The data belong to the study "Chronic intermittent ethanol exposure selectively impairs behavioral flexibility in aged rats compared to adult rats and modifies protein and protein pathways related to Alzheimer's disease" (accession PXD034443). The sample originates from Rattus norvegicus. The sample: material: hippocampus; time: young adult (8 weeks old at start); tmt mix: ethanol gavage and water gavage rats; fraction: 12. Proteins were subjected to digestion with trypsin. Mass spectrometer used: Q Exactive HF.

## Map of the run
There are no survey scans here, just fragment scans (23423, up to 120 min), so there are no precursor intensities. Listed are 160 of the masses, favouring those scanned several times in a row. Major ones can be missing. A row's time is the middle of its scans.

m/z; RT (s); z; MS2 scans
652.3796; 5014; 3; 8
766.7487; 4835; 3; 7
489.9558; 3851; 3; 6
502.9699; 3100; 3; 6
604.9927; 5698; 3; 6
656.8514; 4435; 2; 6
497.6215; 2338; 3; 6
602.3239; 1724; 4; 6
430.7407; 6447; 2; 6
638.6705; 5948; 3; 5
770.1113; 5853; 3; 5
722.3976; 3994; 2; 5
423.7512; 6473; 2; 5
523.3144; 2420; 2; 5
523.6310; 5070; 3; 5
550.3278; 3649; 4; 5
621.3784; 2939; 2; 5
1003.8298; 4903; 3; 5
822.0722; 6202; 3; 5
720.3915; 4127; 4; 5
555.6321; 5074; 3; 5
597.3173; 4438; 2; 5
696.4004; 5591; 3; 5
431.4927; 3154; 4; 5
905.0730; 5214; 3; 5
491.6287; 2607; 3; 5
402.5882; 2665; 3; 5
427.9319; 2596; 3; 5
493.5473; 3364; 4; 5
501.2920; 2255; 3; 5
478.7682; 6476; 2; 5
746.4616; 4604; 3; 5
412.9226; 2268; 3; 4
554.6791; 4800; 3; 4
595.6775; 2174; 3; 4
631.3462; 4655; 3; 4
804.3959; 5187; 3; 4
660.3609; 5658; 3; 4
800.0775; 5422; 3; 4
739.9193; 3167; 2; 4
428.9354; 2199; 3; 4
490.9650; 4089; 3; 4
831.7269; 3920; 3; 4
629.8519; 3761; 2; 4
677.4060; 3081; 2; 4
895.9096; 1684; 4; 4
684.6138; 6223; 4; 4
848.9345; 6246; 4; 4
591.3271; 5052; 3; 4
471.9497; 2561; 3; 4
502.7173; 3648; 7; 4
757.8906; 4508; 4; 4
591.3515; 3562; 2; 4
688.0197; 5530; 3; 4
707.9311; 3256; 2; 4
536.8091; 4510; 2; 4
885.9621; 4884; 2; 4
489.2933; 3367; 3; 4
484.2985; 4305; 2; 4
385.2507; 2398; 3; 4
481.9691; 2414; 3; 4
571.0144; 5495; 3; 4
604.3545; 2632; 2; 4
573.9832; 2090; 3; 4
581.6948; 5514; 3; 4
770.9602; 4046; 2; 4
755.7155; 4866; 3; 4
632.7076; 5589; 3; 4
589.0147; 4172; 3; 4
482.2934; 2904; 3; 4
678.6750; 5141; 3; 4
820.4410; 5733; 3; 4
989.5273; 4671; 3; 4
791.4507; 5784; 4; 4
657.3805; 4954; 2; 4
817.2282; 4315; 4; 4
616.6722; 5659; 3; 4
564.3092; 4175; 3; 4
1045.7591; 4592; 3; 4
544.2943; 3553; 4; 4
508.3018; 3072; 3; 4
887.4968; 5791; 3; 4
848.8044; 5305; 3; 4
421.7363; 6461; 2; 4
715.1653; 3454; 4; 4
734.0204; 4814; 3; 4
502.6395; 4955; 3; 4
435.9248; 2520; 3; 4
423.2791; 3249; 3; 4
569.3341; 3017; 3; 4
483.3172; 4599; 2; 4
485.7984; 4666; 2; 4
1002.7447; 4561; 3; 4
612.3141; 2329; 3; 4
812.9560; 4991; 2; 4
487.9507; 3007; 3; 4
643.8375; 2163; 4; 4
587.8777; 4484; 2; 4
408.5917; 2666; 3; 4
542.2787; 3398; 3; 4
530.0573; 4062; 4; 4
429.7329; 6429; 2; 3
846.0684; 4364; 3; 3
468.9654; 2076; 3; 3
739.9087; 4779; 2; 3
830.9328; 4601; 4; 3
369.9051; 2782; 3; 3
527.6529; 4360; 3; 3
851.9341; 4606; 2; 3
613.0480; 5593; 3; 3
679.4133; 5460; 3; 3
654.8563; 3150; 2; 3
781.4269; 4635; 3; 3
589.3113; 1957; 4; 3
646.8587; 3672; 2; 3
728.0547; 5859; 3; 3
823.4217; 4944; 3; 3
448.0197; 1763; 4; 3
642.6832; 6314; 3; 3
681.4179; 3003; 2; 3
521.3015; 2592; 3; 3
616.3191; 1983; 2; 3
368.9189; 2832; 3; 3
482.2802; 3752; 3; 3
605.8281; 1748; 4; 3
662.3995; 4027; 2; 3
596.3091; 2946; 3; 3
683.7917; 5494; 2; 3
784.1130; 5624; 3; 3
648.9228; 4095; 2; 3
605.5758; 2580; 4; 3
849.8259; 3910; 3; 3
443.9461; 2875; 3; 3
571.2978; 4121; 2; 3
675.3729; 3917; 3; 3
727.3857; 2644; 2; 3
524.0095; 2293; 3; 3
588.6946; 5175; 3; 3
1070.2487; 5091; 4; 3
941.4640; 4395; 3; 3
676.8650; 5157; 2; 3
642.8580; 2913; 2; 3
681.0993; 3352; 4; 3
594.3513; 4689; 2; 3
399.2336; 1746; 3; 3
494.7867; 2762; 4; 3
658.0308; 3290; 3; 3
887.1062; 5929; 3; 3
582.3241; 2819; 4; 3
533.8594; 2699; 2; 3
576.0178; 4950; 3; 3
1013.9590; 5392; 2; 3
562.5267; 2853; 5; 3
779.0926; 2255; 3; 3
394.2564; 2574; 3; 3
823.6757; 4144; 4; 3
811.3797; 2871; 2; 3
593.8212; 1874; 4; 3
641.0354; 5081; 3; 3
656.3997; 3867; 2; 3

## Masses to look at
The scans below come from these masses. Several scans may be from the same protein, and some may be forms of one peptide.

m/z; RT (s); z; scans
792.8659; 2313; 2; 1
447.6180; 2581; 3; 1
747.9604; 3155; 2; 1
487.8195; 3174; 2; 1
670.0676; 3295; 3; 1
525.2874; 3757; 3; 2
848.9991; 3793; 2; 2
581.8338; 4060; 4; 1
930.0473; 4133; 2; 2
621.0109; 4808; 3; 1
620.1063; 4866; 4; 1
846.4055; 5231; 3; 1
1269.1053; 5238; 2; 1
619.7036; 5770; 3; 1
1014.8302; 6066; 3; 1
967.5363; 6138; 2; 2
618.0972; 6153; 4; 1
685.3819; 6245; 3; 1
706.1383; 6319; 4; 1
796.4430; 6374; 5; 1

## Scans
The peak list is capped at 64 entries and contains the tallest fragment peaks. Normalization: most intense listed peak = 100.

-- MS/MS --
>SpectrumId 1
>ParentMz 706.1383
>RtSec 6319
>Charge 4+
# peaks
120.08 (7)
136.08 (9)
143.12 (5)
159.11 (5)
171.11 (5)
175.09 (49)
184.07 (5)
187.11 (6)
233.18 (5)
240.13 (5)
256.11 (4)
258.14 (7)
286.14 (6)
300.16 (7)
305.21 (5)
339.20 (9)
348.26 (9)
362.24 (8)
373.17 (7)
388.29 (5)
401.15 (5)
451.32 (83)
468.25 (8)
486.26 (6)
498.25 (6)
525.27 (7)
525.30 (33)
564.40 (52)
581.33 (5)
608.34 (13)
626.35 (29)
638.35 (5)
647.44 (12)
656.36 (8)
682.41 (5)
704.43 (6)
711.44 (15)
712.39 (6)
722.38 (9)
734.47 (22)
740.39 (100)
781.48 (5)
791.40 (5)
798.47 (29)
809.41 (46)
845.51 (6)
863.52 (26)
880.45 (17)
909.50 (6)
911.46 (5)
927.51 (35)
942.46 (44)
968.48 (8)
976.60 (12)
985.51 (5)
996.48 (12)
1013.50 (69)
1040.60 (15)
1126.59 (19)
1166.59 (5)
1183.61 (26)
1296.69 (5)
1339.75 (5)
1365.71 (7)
Marked peaks:
  451.32 y1
  564.40 y2
  711.44 y3
  798.47 y4
  927.51 y5
  1040.60 y6
  1339.75 y9
  362.24 b1
  525.30 b2
  626.35 b3
  740.39 b4
  942.46 b5
  1013.50 b6
  1126.59 b7
  1183.61 b8
  1296.69 b9
  647.44 y3-CH4SO
  734.47 y4-CH4SO
  863.52 y5-CH4SO
  909.50 y5-H2O
  976.60 y6-CH4SO
  608.34 b3-H2O
  722.38 b4-H2O
  996.48 b6-NH3
  1166.59 b8-NH3
  1365.71 b10-H2O
  712.39 a4
  985.51 a6
  143.12 int(IG-CO)
  159.11 int(SV-CO)
  171.11 int(IG)
  187.11 int(SV)
  240.13 int(GLS-H2O)
  258.14 int(GLS)
  286.14 int(VAD)
  300.16 int(ADL)
  373.17 int(SVAD)
  136.08 Imm-Y
  305.21 tag ion
ID: [TMTpro]-GYTNW[Oxidation]AIGLSVADLIESM[Oxidation]LK[TMTpro], 90%

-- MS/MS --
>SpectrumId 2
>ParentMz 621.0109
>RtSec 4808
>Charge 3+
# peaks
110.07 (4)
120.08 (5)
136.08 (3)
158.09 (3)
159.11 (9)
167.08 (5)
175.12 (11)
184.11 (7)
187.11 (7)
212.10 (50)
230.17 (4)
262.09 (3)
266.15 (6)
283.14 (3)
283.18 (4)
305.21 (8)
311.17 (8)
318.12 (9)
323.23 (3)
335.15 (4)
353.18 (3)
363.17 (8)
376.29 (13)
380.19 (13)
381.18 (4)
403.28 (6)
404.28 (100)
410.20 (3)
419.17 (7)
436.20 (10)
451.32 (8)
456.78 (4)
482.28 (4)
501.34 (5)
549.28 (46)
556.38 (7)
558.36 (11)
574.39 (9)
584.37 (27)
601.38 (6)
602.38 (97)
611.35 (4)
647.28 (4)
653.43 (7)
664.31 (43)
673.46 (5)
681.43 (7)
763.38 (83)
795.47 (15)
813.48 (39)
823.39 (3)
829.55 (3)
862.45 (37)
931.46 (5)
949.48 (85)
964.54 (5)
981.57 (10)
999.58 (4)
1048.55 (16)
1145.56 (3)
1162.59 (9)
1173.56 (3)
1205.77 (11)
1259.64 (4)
Marked peaks:
  175.12 y1
  335.15 y2
  436.20 y3
  549.28 y4
  664.31 y5
  763.38 y6
  862.45 y7
  949.48 y8
  1048.55 y9
  1162.59 y10
  1259.64 y11
  404.28 b1
  501.34 b2
  602.38 b3
  813.48 b5
  999.58 b7
  158.09 y1-NH3
  318.12 y2-NH3
  419.17 y3-NH3
  647.28 y5-NH3
  931.46 y8-H2O
  1145.56 y10-NH3
  584.37 b3-H2O
  681.43 b4-H2O
  795.47 b5-H2O
  981.57 b7-H2O
  376.29 a1
  574.39 a3
  159.11 int(VS-CO)
  184.11 int(PN-CO)
  187.11 int(VS)
  212.10 int(PN)
  262.09 int(TC[Carbamidomethyl])
  311.17 int(PNV)
  410.20 int(PTPN)
  305.21 tag ion
ID: [TMTpro]-VPTPNVSVVDLTC[Carbamidomethyl]R, 99%

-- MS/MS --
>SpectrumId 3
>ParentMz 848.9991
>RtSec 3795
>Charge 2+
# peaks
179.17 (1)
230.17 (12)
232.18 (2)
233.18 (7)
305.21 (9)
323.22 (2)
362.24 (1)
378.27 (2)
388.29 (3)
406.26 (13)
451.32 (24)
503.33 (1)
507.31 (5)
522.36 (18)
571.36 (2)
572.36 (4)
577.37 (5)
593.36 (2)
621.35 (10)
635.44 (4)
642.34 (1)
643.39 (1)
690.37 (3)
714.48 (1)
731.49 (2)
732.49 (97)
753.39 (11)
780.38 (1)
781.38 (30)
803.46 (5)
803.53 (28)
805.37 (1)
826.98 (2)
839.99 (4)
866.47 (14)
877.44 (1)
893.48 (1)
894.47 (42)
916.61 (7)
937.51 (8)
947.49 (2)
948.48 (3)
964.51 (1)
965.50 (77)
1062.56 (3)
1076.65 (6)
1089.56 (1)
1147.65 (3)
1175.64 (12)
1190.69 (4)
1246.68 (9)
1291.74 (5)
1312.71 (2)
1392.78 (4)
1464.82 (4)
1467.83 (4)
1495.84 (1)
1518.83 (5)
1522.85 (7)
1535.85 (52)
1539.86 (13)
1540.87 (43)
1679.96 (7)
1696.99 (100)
Marked peaks:
  451.32 y1
  522.36 y2
  635.44 y3
  732.49 y4
  803.53 y5
  916.61 y6
  1076.65 y7
  1190.69 y8
  1291.74 y9
  406.26 b1
  507.31 b2
  621.35 b3
  781.38 b4
  894.47 b5
  965.50 b6
  1062.56 b7
  1175.64 b8
  1246.68 b9
  714.48 y4-H2O
  877.44 b5-NH3
  947.49 b6-H2O
  948.48 b6-NH3
  378.27 a1
  593.36 a3
  753.39 a4
  866.47 a5
  937.51 a6
  1147.65 a8
  839.99 p-H2O^2
  1696.99 p
  305.21 tag ion
ID: [TMTpro]-TTNC[Carbamidomethyl]LAPLAK[TMTpro], 99%

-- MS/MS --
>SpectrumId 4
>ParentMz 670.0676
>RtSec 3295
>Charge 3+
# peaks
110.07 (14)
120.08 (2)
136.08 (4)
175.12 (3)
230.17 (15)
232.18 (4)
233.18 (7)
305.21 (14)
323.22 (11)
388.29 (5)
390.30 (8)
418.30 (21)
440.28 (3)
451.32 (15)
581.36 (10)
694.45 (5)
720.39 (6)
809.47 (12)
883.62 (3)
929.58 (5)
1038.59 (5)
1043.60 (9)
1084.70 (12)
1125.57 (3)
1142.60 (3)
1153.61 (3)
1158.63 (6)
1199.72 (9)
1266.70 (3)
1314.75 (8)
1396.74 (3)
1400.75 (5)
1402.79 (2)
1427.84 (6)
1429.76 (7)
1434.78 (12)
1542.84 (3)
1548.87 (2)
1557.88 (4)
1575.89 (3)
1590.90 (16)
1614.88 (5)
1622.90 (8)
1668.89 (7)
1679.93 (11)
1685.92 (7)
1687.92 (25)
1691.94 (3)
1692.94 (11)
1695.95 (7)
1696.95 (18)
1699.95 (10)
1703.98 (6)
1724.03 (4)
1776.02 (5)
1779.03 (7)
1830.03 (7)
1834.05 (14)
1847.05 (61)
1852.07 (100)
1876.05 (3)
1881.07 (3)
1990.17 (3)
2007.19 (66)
Marked peaks:
  451.32 y1
  883.62 y2
  1084.70 y4
  1199.72 y5
  1314.75 y6
  1427.84 y7
  1590.90 y8
  418.30 b1
  581.36 b2
  694.45 b3
  809.47 b4
  1125.57 b7
  1557.88 b8
  390.30 a1
  136.08 Imm-Y
  305.21 tag ion
ID: [TMTpro]-IYIDDSNK[TMTpro]K[TMTpro], 99%

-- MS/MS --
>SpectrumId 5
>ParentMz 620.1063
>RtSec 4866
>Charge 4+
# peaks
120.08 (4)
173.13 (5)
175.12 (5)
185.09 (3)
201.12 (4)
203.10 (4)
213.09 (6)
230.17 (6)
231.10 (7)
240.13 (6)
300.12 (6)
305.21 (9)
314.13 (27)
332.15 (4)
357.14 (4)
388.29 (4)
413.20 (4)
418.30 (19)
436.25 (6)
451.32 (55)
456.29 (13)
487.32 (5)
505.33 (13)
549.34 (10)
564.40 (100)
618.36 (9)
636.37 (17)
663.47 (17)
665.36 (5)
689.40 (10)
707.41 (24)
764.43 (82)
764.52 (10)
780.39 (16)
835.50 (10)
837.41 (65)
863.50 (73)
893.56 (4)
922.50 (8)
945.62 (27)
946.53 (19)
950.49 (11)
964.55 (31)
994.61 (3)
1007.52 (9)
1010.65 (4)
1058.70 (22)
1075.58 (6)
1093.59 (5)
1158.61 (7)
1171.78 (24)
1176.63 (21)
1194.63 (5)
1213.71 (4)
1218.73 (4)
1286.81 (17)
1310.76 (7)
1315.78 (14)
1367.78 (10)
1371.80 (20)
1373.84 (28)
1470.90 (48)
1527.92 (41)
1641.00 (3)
Marked peaks:
  175.12 y1
  456.29 y4
  945.62 y6
  1058.70 y7
  1171.78 y8
  1286.81 y9
  1373.84 y10
  1470.90 y11
  1527.92 y12
  1641.00 y13
  418.30 b1
  505.33 b2
  665.36 b3
  780.39 b4
  837.41 b5
  950.49 b6
  1007.52 b7
  487.32 b2-H2O
  922.50 a6
  300.12 int(PSD)
  357.14 int(GPSD)
  413.20 int(PSDL)
  305.21 tag ion
ID: [TMTpro]-LSC[Carbamidomethyl]DGLGPSDLLGK[TMTpro]PLAR, 99%
Apparently also in the isolation window: [TMTpro]-MLSAGVTETVLK[TMTpro] [z=3] - y1 451.32, b2 549.34, y2 564.40, b3 636.37, y3 663.47, b4 707.41, b5 764.43, y4 764.52, b6 863.50, y5 893.56, b7 964.55, y6 994.61, b8 1093.59, b9 1194.63

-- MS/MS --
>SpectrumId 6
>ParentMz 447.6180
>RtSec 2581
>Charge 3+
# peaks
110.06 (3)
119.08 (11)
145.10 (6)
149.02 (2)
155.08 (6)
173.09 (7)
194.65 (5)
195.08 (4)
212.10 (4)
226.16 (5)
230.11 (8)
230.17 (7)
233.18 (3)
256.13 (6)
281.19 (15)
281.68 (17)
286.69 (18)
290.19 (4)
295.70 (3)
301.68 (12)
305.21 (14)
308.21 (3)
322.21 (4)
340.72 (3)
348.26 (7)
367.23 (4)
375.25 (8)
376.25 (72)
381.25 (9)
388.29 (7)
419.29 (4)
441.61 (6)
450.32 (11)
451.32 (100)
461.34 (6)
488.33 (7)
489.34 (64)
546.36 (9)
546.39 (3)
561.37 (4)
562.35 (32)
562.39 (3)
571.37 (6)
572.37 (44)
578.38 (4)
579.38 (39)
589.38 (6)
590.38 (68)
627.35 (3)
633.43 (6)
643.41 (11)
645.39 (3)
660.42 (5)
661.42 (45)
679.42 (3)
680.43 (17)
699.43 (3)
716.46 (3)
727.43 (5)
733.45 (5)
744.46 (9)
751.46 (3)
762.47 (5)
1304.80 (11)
Marked peaks:
  451.32 y1
  226.16 y1^2
  579.38 y2
  290.19 y2^2
  680.43 y3
  340.72 y3^2
  751.46 y4
  376.25 b1
  489.34 b2
  590.38 b3
  661.42 b4
  762.47 b5
  562.35 y2-NH3
  281.68 y2-NH3^2
  733.45 y4-H2O
  367.23 y4-H2O^2
  572.37 b3-H2O
  643.41 b4-H2O
  744.46 b5-H2O
  348.26 a1
  461.34 a2
  562.39 a3
  633.43 a4
  441.61 p-H2O^3
  145.10 int(TA-CO)
  155.08 int(TA-H2O)
  173.09 int(TA)
  212.10 int(TQ-H2O)
  230.11 int(TQ)
  305.21 tag ion
ID: [TMTpro]-AITATQK[TMTpro], 99%

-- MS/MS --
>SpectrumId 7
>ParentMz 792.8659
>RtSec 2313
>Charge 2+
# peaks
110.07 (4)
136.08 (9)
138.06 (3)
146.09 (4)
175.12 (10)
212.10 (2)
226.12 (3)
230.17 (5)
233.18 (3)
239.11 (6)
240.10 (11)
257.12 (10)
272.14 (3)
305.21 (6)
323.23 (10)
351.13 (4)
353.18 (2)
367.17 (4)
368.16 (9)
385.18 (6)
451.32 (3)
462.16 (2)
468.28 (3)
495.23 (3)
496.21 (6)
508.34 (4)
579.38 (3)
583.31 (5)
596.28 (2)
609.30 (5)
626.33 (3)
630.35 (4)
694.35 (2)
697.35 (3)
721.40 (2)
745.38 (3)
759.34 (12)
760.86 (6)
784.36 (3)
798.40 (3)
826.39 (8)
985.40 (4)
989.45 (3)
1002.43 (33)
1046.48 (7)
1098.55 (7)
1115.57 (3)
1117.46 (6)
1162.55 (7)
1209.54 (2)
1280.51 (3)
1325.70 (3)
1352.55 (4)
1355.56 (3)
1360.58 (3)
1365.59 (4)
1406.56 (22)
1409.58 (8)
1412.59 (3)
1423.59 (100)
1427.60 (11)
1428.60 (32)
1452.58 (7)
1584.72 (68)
Marked peaks:
  175.12 y1
  596.28 y5
  759.34 y6
  1002.43 y8
  1117.46 y9
  468.28 b1
  583.31 b2
  697.35 b3
  826.39 b4
  989.45 b5
  1046.48 b6
  1209.54 b7
  272.14 y2-NH3
  985.40 y8-NH3
  798.40 a4
  784.36 p-NH3^2
  1584.72 p
  136.08 Imm-Y
  305.21 tag ion
ID: [TMTpro]-YDNEYGYSNR, 99%

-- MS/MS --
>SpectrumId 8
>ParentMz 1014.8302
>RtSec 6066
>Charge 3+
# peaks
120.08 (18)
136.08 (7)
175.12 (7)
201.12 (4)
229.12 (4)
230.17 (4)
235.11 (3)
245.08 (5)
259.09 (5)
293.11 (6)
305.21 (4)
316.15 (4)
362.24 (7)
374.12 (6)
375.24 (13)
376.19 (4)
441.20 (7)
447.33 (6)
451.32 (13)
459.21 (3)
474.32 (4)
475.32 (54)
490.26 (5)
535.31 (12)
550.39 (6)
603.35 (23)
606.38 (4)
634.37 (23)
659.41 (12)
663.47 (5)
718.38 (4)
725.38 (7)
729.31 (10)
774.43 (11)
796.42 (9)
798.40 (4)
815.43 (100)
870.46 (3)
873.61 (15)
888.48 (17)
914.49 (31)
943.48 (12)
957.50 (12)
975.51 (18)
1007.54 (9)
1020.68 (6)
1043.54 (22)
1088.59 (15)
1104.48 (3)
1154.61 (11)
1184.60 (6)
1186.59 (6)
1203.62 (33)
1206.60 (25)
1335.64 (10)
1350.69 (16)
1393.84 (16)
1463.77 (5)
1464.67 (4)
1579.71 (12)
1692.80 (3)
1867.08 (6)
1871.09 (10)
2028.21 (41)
Marked peaks:
  175.12 y1
  375.24 y3
  490.26 y4
  603.35 y5
  718.38 y6
  815.43 y7
  914.49 y8
  1043.54 y9
  1206.60 y10
  1335.64 y11
  1579.71 y13
  1692.80 y14
  362.24 b1
  475.32 b2
  659.41 b4
  774.43 b5
  888.48 b6
  975.51 b7
  1088.59 b8
  1203.62 b9
  1350.69 b10
  1463.77 b11
  798.40 y7-NH3
  870.46 b6-H2O
  957.50 b7-H2O
  1186.59 b9-NH3
  447.33 a2
  201.12 int(SL)
  229.12 int(LD)
  245.08 int(DE)
  259.09 int(EE)
  293.11 int(EY)
  316.15 int(SLD)
  374.12 int(DEE)
  376.19 int(LDF)
  441.20 int(EVPD)
  120.08 Imm-F
  136.08 Imm-Y
  305.21 tag ion
ID: [TMTpro]-GLPSN[Deamidated]NSLDFLDEEYEVPDLDVTR, 90%; or [TMTpro]-GLPSNN[Deamidated]SLDFLDEEYEVPDLDVTR, 5%
Localization is not certain.

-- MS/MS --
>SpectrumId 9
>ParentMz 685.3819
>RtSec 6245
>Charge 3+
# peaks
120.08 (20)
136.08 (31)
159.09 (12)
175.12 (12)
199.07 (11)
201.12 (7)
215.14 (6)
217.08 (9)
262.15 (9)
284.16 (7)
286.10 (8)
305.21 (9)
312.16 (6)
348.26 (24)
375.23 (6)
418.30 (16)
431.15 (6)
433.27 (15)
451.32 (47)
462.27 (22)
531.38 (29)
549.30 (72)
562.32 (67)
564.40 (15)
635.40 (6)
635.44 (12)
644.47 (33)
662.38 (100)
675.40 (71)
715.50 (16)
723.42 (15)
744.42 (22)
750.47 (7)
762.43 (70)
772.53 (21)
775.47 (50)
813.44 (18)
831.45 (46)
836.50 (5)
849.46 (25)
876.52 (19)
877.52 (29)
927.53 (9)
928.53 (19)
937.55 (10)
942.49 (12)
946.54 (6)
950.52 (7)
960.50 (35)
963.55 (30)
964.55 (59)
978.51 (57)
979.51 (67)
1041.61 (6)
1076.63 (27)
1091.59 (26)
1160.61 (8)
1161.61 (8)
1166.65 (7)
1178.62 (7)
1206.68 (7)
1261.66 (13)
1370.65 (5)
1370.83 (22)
Marked peaks:
  175.12 y1
  262.15 y2
  375.23 y3
  462.27 y4
  549.30 y5
  662.38 y6
  775.47 y7
  876.52 y8
  963.55 y9
  1076.63 y10
  433.27 b1
  562.32 b2
  675.40 b3
  762.43 b4
  849.46 b5
  978.51 b6
  1091.59 b7
  1178.62 b8
  744.42 b4-H2O
  831.45 b5-H2O
  960.50 b6-H2O
  1160.61 b8-H2O
  1261.66 b9-H2O
  950.52 a6
  199.07 int(SE-H2O)
  201.12 int(LS)
  215.14 int(TL)
  217.08 int(SE)
  305.21 tag ion
  979.51 b6 M+1
  1161.61 b8-H2O M+1
ID: [TMTpro]-QELSSELSTLLSSLSR, 99%
Apparently also in the isolation window: [TMTpro]-LLLAGYDDFNC[Carbamidomethyl]NVWDALK[TMTpro] [z=4] - y1 451.32, b2 531.38, y2 564.40, y3 635.44, b3 644.47, b4 715.50, y4 750.47, b5 772.53

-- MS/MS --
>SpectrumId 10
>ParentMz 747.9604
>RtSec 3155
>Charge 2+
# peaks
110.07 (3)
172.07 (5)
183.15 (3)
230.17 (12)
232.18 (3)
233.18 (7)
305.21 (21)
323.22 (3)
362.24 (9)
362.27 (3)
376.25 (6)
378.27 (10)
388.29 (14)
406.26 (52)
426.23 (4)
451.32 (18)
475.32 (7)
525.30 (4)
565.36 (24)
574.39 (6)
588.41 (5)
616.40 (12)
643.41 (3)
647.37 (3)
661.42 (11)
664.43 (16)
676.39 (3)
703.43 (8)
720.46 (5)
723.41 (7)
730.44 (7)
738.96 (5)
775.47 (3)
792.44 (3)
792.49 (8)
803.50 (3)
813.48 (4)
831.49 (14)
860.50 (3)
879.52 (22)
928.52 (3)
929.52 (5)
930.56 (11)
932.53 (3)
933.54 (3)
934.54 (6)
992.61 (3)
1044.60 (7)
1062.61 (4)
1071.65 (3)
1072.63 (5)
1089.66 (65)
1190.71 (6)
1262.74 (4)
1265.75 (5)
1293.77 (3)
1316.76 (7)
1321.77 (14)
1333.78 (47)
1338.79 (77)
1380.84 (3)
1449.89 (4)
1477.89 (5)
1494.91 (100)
Marked peaks:
  451.32 y1
  565.36 y2
  664.43 y3
  792.49 y4
  879.52 y5
  992.61 y6
  1089.66 y7
  406.26 b1
  616.40 b3
  703.43 b4
  831.49 b5
  930.56 b6
  1044.60 b7
  775.47 y4-NH3
  1071.65 y7-H2O
  1072.63 y7-NH3
  813.48 b5-H2O
  378.27 a1
  475.32 a2
  588.41 a3
  803.50 a5
  738.96 p-H2O^2
  1494.91 p
  426.23 int(PLSQ)
  525.30 int(PLSQV)
  305.21 tag ion
ID: [TMTpro]-TPLSQVNK[TMTpro], 99%

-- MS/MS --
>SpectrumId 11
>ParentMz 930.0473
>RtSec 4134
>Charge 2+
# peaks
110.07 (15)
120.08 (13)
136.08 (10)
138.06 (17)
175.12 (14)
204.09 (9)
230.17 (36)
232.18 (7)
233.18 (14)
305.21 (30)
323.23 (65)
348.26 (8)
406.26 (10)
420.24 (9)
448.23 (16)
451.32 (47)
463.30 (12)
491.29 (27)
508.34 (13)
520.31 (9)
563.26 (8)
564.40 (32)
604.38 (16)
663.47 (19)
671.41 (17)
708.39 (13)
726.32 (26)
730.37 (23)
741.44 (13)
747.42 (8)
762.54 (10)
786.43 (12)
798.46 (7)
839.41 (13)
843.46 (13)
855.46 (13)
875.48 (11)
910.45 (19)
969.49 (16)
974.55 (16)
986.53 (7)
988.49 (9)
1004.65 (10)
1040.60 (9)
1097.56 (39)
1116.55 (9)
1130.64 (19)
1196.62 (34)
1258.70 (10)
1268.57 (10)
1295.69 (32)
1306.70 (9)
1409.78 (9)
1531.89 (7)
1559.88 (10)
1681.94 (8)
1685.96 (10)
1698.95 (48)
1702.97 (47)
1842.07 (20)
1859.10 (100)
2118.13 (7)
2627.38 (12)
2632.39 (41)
Marked peaks:
  451.32 y1
  564.40 y2
  663.47 y3
  762.54 y4
  1004.65 y6
  406.26 b1
  520.31 b2
  708.39 b4
  855.46 b5
  969.49 b6
  1097.56 b7
  1196.62 b8
  1295.69 b9
  1859.10 p
  120.08 Imm-F
  305.21 tag ion
ID: [TMTpro]-TNSTFNQVVLK[TMTpro], 99%

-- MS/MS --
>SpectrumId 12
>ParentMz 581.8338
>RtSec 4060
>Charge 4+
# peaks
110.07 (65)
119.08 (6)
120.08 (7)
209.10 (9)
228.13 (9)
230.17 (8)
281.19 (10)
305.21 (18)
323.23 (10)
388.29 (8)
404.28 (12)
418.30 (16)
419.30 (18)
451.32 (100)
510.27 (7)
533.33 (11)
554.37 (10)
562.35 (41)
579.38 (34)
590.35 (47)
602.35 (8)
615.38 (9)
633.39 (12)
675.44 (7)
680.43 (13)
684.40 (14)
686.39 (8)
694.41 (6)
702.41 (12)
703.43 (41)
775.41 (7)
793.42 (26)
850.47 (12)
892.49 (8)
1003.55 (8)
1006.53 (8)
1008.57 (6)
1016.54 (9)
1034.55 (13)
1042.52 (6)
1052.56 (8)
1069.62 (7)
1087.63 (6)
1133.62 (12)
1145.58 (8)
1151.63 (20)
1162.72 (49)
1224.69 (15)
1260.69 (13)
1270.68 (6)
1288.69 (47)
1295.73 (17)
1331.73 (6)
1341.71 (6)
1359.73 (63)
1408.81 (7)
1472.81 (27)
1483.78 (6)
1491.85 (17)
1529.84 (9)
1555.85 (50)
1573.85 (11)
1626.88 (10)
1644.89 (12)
Compared with scan 6, the neutral mass is about 983.47 Da heavier. The peaks in common include scan 6's y1, y2 and y3. Moved by the same mass: that scan's b1 to 1359.73 (b10 here), b2 to 1472.81 (b11 here), b3 to 1573.85 (b12 here), b4 to 1644.89 (b13 here).
Marked peaks:
  451.32 y1
  579.38 y2
  680.43 y3
  404.28 b1
  533.33 b2
  590.35 b3
  703.43 b4
  850.47 b5
  1052.56 b7
  1151.63 b8
  1288.69 b9
  1359.73 b10
  1472.81 b11
  1573.85 b12
  1644.89 b13
  1034.55 b7-H2O
  1087.63 b8-CH4SO
  1133.62 b8-H2O
  1224.69 b9-CH4SO
  1270.68 b9-H2O
  1295.73 b10-CH4SO
  1341.71 b10-H2O
  1408.81 b11-CH4SO
  1555.85 b12-H2O
  1626.88 b13-H2O
  562.35 a3
  675.44 a4
  1260.69 a9
  1331.73 a10
  209.10 int(HA)
  110.07 Imm-H
  305.21 tag ion
ID: [TMTpro]-VEGLM[Oxidation]TTVHAITATQK[TMTpro], 99%

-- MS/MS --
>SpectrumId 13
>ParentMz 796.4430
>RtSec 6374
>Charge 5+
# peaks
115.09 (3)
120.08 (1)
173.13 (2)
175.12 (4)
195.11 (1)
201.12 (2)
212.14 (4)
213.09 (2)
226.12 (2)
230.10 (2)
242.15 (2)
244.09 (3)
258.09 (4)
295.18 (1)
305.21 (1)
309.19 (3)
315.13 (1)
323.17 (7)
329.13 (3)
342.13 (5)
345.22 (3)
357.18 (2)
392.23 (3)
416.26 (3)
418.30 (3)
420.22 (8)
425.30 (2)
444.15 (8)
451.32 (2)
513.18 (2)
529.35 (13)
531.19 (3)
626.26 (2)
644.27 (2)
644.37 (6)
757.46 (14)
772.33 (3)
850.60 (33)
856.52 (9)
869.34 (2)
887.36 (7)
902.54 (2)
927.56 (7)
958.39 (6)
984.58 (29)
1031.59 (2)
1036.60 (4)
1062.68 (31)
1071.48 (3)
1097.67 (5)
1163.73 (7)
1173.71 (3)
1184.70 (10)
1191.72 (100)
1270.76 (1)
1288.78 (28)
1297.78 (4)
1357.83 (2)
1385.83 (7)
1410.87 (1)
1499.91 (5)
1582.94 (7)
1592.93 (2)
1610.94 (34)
Marked peaks:
  175.12 y1
  345.22 y3
  416.26 y4
  529.35 y5
  644.37 y6
  757.46 y7
  856.52 y8
  927.56 y9
  984.58 y10
  1097.67 y11
  1184.70 y12
  1297.78 y13
  1410.87 y14
  418.30 b1
  850.60 b2
  1062.68 b4
  1191.72 b5
  1288.78 b6
  1385.83 b7
  1610.94 b9
  1173.71 b5-H2O
  1270.76 b6-H2O
  1592.93 b9-H2O
  1163.73 a5
  1357.83 a7
  1582.94 a9
  173.13 int(SL-CO)
  195.11 int(PP)
  201.12 int(SL)
  213.09 int(PD)
  226.12 int(PQ)
  230.10 int(PC[Carbamidomethyl]-CO)
  242.15 int(LQ)
  244.09 int(QD)
  258.09 int(PC[Carbamidomethyl])
  315.13 int(QDA)
  323.17 int(PPQ)
  329.13 int(PC[Carbamidomethyl]A)
  342.13 int(PDE)
  357.18 int(LQD)
  420.22 int(PPPQ)
  444.15 int(PC[Carbamidomethyl]AD)
  531.19 int(PC[Carbamidomethyl]ADS)
  644.27 int(PC[Carbamidomethyl]ADSL)
  305.21 tag ion
ID: [TMTpro]-LK[TMTpro]PDEPPPQPC[Carbamidomethyl]ADSLQDALLSLGAVIDIAGLR, 99%

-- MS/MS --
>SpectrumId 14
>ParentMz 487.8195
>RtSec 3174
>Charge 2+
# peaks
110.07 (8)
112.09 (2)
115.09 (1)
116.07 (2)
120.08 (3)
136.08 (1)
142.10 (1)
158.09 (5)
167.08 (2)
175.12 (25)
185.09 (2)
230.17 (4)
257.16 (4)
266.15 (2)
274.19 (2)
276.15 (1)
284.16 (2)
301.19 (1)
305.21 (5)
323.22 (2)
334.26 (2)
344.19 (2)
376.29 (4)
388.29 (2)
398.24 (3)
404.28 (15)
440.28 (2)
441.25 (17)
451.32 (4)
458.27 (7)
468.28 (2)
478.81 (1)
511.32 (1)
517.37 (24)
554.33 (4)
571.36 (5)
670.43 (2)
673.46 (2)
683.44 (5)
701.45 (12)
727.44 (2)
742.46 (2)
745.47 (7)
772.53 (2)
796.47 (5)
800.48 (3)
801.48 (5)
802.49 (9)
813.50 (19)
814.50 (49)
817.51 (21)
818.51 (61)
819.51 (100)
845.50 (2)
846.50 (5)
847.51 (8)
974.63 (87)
Marked peaks: none made
ID: no confident match

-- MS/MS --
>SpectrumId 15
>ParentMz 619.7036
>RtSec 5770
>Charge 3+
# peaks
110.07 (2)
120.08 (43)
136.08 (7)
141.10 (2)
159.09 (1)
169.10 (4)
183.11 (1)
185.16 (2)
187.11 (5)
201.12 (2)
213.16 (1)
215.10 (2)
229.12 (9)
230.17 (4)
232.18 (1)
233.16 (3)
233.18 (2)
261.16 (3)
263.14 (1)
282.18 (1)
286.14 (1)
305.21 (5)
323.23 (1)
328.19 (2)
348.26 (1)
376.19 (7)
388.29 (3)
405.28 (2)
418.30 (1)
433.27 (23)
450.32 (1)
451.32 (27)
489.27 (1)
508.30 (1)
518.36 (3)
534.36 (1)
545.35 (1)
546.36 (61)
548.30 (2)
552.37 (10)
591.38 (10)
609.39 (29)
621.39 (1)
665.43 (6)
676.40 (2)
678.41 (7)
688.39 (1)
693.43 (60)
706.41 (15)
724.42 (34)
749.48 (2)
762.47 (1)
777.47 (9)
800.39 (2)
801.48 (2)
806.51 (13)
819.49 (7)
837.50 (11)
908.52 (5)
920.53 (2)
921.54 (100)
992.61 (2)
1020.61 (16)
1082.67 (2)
Marked peaks:
  451.32 y1
  552.37 y2
  609.39 y3
  724.42 y4
  837.50 y5
  433.27 b1
  546.36 b2
  693.43 b3
  806.51 b4
  921.54 b5
  1020.61 b6
  534.36 y2-H2O
  591.38 y3-H2O
  706.41 y4-H2O
  819.49 y5-H2O
  676.40 b3-NH3
  405.28 a1
  518.36 a2
  665.43 a3
  992.61 a6
  185.16 int(VL-CO)
  187.11 int(DV-CO)
  201.12 int(LD-CO)
  213.16 int(VL)
  215.10 int(DV)
  229.12 int(LD)
  233.16 int(LF-CO)
  261.16 int(LF)
  286.14 int(LDG)
  328.19 int(LDV)
  376.19 int(FLD)
  489.27 int(LFLD)
  120.08 Imm-F
  305.21 tag ion
ID: [TMTpro]-QLFLDVLDGTK[TMTpro], 99%

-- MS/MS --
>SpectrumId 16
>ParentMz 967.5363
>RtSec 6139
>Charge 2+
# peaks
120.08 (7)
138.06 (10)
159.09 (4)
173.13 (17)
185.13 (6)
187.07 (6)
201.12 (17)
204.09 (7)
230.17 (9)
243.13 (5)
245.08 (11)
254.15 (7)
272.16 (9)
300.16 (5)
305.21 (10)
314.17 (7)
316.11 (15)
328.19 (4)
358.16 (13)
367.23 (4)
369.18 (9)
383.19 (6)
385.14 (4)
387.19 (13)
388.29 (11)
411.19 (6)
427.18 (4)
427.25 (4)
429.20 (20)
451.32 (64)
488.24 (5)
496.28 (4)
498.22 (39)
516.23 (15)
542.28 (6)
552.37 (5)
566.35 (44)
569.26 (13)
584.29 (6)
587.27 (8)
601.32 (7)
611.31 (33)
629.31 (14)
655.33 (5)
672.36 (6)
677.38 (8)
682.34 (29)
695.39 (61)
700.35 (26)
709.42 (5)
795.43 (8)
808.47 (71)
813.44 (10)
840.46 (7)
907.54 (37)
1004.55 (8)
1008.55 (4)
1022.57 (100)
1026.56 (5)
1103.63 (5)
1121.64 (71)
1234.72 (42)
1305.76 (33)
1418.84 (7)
Marked peaks:
  451.32 y1
  566.35 y2
  695.39 y3
  808.47 y4
  907.54 y5
  1022.57 y6
  1121.64 y7
  1234.72 y8
  1305.76 y9
  1418.84 y10
  201.12 b2
  272.16 b3
  387.19 b4
  516.23 b5
  629.31 b6
  700.35 b7
  813.44 b8
  677.38 y3-H2O
  1004.55 y6-H2O
  1103.63 y7-H2O
  254.15 b3-H2O
  369.18 b4-H2O
  498.22 b5-H2O
  611.31 b6-H2O
  682.34 b7-H2O
  795.43 b8-H2O
  173.13 a2
  488.24 a5
  601.32 a6
  672.36 a7
  185.13 int(LA)
  187.07 int(AD)
  243.13 int(EL)
  245.08 int(DE)
  300.16 int(LAD)
  314.17 int(ELA)
  316.11 int(ADE)
  328.19 int(LVD)
  358.16 int(DEL)
  427.25 int(ELAL)
  429.20 int(LADE)
  305.21 tag ion
ID: SLADELALVDVLEDK[TMTpro], 99%

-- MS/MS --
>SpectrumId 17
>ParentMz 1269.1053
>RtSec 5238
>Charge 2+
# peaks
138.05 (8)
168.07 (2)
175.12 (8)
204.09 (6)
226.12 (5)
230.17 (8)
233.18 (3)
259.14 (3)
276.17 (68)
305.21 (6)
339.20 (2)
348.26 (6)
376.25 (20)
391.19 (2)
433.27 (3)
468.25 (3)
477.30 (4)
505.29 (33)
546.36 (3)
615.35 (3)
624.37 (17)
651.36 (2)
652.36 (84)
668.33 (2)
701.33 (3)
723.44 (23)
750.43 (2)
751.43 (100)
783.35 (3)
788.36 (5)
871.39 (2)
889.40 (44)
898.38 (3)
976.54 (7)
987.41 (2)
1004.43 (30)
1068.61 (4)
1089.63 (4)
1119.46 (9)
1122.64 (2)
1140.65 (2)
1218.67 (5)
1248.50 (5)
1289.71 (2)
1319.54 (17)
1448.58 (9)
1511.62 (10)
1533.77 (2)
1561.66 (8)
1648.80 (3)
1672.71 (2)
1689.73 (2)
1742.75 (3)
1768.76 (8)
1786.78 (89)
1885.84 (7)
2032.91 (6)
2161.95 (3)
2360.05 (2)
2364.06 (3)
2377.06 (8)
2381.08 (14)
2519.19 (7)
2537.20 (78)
Marked peaks:
  175.12 y1
  276.17 y2
  391.19 y3
  701.33 y5
  788.36 y6
  889.40 y7
  1004.43 y8
  1119.46 y9
  1248.50 y10
  1319.54 y11
  1448.58 y12
  1561.66 y13
  1689.73 y14
  1786.78 y15
  1885.84 y16
  2032.91 y17
  2161.95 y18
  376.25 b1
  505.29 b2
  652.36 b3
  751.43 b4
  976.54 b6
  1089.63 b7
  1218.67 b8
  1289.71 b9
  1533.77 b11
  1648.80 b12
  259.14 y2-NH3
  871.39 y7-H2O
  987.41 y8-NH3
  1672.71 y14-NH3
  1768.76 y15-H2O
  348.26 a1
  477.30 a2
  624.37 a3
  723.44 a4
  2537.20 p
  226.12 int(PQ)
  339.20 int(PQL)
  468.25 int(PQLE)
  668.33 int(PQLEAE)
  305.21 tag ion
ID: [TMTpro]-AEFVPQLEAEDDTSYFDTR, 99%

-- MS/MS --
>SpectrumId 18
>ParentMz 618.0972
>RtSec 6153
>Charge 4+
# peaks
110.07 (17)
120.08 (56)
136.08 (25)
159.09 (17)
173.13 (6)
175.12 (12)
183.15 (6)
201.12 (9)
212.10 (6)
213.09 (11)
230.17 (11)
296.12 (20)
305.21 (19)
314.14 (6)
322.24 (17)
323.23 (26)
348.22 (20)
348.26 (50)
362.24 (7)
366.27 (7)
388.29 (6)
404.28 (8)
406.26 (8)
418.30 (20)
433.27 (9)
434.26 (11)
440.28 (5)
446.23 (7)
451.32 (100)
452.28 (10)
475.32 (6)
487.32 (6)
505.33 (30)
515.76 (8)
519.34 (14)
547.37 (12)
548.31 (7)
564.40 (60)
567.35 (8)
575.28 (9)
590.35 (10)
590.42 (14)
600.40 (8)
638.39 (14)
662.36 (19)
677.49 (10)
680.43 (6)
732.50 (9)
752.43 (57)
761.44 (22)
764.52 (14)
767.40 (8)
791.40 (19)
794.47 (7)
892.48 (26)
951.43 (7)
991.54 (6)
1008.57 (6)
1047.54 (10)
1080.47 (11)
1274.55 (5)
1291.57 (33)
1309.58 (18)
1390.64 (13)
Marked peaks:
  451.32 y1
  564.40 y2
  677.49 y3
  764.52 y4
  362.24 b1
  548.31 b2
  662.36 b3
  791.40 b4
  951.43 b5
  1080.47 b6
  1309.58 b8
  1291.57 b8-H2O
  1390.64 b9-H2O
  159.09 Imm-W
  305.21 tag ion
ID: [TMTpro]-GWNEC[Carbamidomethyl]EQTVALLSLLK[TMTpro], 99%

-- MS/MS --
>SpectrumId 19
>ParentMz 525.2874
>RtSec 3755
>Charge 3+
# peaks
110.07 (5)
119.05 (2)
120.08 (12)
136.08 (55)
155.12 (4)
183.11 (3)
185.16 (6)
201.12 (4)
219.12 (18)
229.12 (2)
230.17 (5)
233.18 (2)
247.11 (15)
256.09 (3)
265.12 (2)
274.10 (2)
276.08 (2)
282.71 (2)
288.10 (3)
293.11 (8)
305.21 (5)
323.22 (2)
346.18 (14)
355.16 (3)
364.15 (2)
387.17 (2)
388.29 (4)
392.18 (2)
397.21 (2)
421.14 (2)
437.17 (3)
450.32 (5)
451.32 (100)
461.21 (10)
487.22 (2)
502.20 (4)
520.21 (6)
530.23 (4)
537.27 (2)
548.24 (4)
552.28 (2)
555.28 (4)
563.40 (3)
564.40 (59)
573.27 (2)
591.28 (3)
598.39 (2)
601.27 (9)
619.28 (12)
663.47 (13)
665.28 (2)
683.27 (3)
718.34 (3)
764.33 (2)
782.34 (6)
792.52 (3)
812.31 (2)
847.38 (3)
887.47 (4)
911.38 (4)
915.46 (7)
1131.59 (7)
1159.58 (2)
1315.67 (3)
Marked peaks:
  451.32 y1
  564.40 y2
  282.71 y2^2
  663.47 y3
  792.52 y4
  247.11 b2
  346.18 b3
  461.21 b4
  548.24 b5
  619.28 b6
  782.34 b7
  911.38 b8
  183.11 b2-CH4SO
  397.21 b4-CH4SO
  530.23 b5-H2O
  555.28 b6-CH4SO
  601.27 b6-H2O
  718.34 b7-CH4SO
  764.33 b7-H2O
  847.38 b8-CH4SO
  219.12 a2
  591.28 a6
  201.12 int(EV-CO)
  229.12 int(EV)
  256.09 int(DSA-H2O)
  265.12 int(YE-CO)
  274.10 int(DSA)
  293.11 int(YE)
  364.15 int(AYE)
  392.18 int(YEV)
  437.17 int(DSAY)
  136.08 Imm-Y
  305.21 tag ion
ID: M[Oxidation]VVDSAYEVIK[TMTpro], 99%

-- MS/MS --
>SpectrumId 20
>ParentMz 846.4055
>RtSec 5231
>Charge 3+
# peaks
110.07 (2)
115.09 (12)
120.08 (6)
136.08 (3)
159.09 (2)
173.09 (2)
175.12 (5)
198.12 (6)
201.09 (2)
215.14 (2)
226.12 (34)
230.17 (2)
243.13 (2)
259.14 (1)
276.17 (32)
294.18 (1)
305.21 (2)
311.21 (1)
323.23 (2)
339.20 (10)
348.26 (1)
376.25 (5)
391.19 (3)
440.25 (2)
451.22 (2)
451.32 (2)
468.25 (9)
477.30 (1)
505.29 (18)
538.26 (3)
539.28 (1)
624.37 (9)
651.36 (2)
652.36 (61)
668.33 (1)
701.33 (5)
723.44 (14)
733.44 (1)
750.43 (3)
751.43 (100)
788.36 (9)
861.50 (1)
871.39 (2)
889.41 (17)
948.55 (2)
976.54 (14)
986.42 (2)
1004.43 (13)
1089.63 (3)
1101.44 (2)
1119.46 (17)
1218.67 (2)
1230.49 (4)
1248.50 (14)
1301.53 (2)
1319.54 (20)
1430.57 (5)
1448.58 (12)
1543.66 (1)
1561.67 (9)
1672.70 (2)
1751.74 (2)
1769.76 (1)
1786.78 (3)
Same neutral mass as scan 17, in a different charge state and at about the same time. The peaks in common include scan 17's y7, y8, y9, y10, y11, y12, y13 and y15.
Marked peaks:
  175.12 y1
  276.17 y2
  391.19 y3
  538.26 y4
  701.33 y5
  788.36 y6
  889.41 y7
  1004.43 y8
  1119.46 y9
  1248.50 y10
  1319.54 y11
  1448.58 y12
  1561.67 y13
  1786.78 y15
  376.25 b1
  505.29 b2
  652.36 b3
  751.43 b4
  976.54 b6
  1089.63 b7
  1218.67 b8
  259.14 y2-NH3
  871.39 y7-H2O
  986.42 y8-H2O
  1101.44 y9-H2O
  1230.49 y10-H2O
  1301.53 y11-H2O
  1430.57 y12-H2O
  1543.66 y13-H2O
  1672.70 y14-NH3
  1769.76 y15-NH3
  348.26 a1
  477.30 a2
  624.37 a3
  723.44 a4
  948.55 a6
  173.09 int(EA-CO)
  198.12 int(PQ-CO)
  201.09 int(EA)
  215.14 int(LE-CO)
  226.12 int(PQ)
  243.13 int(LE)
  339.20 int(PQL)
  468.25 int(PQLE)
  539.28 int(PQLEA)
  668.33 int(PQLEAE)
  120.08 Imm-F
  136.08 Imm-Y
  305.21 tag ion
ID: [TMTpro]-AEFVPQLEAEDDTSYFDTR, 99%

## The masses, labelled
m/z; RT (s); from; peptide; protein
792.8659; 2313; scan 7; [TMTpro]-YDNEYGYSNR; Gapdh
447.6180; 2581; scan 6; [TMTpro]-AITATQK[TMTpro]; Gapdh
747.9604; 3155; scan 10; [TMTpro]-TPLSQVNK[TMTpro]; Cit
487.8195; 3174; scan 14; not assigned; -
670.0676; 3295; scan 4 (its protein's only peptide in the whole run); [TMTpro]-IYIDDSNK[TMTpro]K[TMTpro]; Pip4k2a (rests on one peptide)
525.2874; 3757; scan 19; M[Oxidation]VVDSAYEVIK[TMTpro]; Ldhb
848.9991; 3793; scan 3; [TMTpro]-TTNC[Carbamidomethyl]LAPLAK[TMTpro]; Gapdh (or a close relative)
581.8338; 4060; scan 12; [TMTpro]-VEGLM[Oxidation]TTVHAITATQK[TMTpro]; Gapdh
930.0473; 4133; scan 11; [TMTpro]-TNSTFNQVVLK[TMTpro]; Rpl18
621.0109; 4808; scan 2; [TMTpro]-VPTPNVSVVDLTC[Carbamidomethyl]R; Gapdh (or a close relative)
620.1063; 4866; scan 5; [TMTpro]-LSC[Carbamidomethyl]DGLGPSDLLGK[TMTpro]PLAR; Pde2a
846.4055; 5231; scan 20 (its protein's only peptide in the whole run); [TMTpro]-AEFVPQLEAEDDTSYFDTR; Mast3 (rests on one peptide)
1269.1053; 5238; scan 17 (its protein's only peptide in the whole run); [TMTpro]-AEFVPQLEAEDDTSYFDTR; Mast3 (rests on one peptide)
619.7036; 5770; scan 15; [TMTpro]-QLFLDVLDGTK[TMTpro]; Nup188
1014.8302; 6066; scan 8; [TMTpro]-GLPSN[Deamidated]NSLDFLDEEYEVPDLDVTR (site uncertain); Pde2a
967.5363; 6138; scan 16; SLADELALVDVLEDK[TMTpro]; Ldhb
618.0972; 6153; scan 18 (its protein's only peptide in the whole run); [TMTpro]-GWNEC[Carbamidomethyl]EQTVALLSLLK[TMTpro]; Samd4b (rests on one peptide)
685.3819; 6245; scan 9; [TMTpro]-QELSSELSTLLSSLSR; Nup188
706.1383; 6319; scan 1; [TMTpro]-GYTNW[Oxidation]AIGLSVADLIESM[Oxidation]LK[TMTpro]; Ldhb
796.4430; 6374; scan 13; [TMTpro]-LK[TMTpro]PDEPPPQPC[Carbamidomethyl]ADSLQDALLSLGAVIDIAGLR; Pde2a

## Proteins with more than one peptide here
- Scans 1, 16 and 19: 3 peptides of L-lactate dehydrogenase B chain (Ldhb, P42123). These scans cover residues 44-58, 234-244 and 247-266 of its 334 residues.
- Scans 2, 3, 6, 7 and 12: 5 peptides of Glyceraldehyde-3-phosphate dehydrogenase (Gapdh, P04797). These scans cover residues 151-160, 169-184, 233-246 and 312-321 of its 333 residues. 2 of the peptides could also come from a close relative.
- Scans 5, 8 and 13: 3 peptides of cGMP-dependent 3',5'-cyclic phosphodiesterase (Pde2a, Q01062). These scans cover residues 24-55, 108-125 and 894-917 of its 928 residues.
- Scans 9 and 15: 2 peptides of Nucleoporin NUP188 (Nup188, F1LRC6). These scans cover residues 1131-1141 and 1690-1705 of its 1754 residues.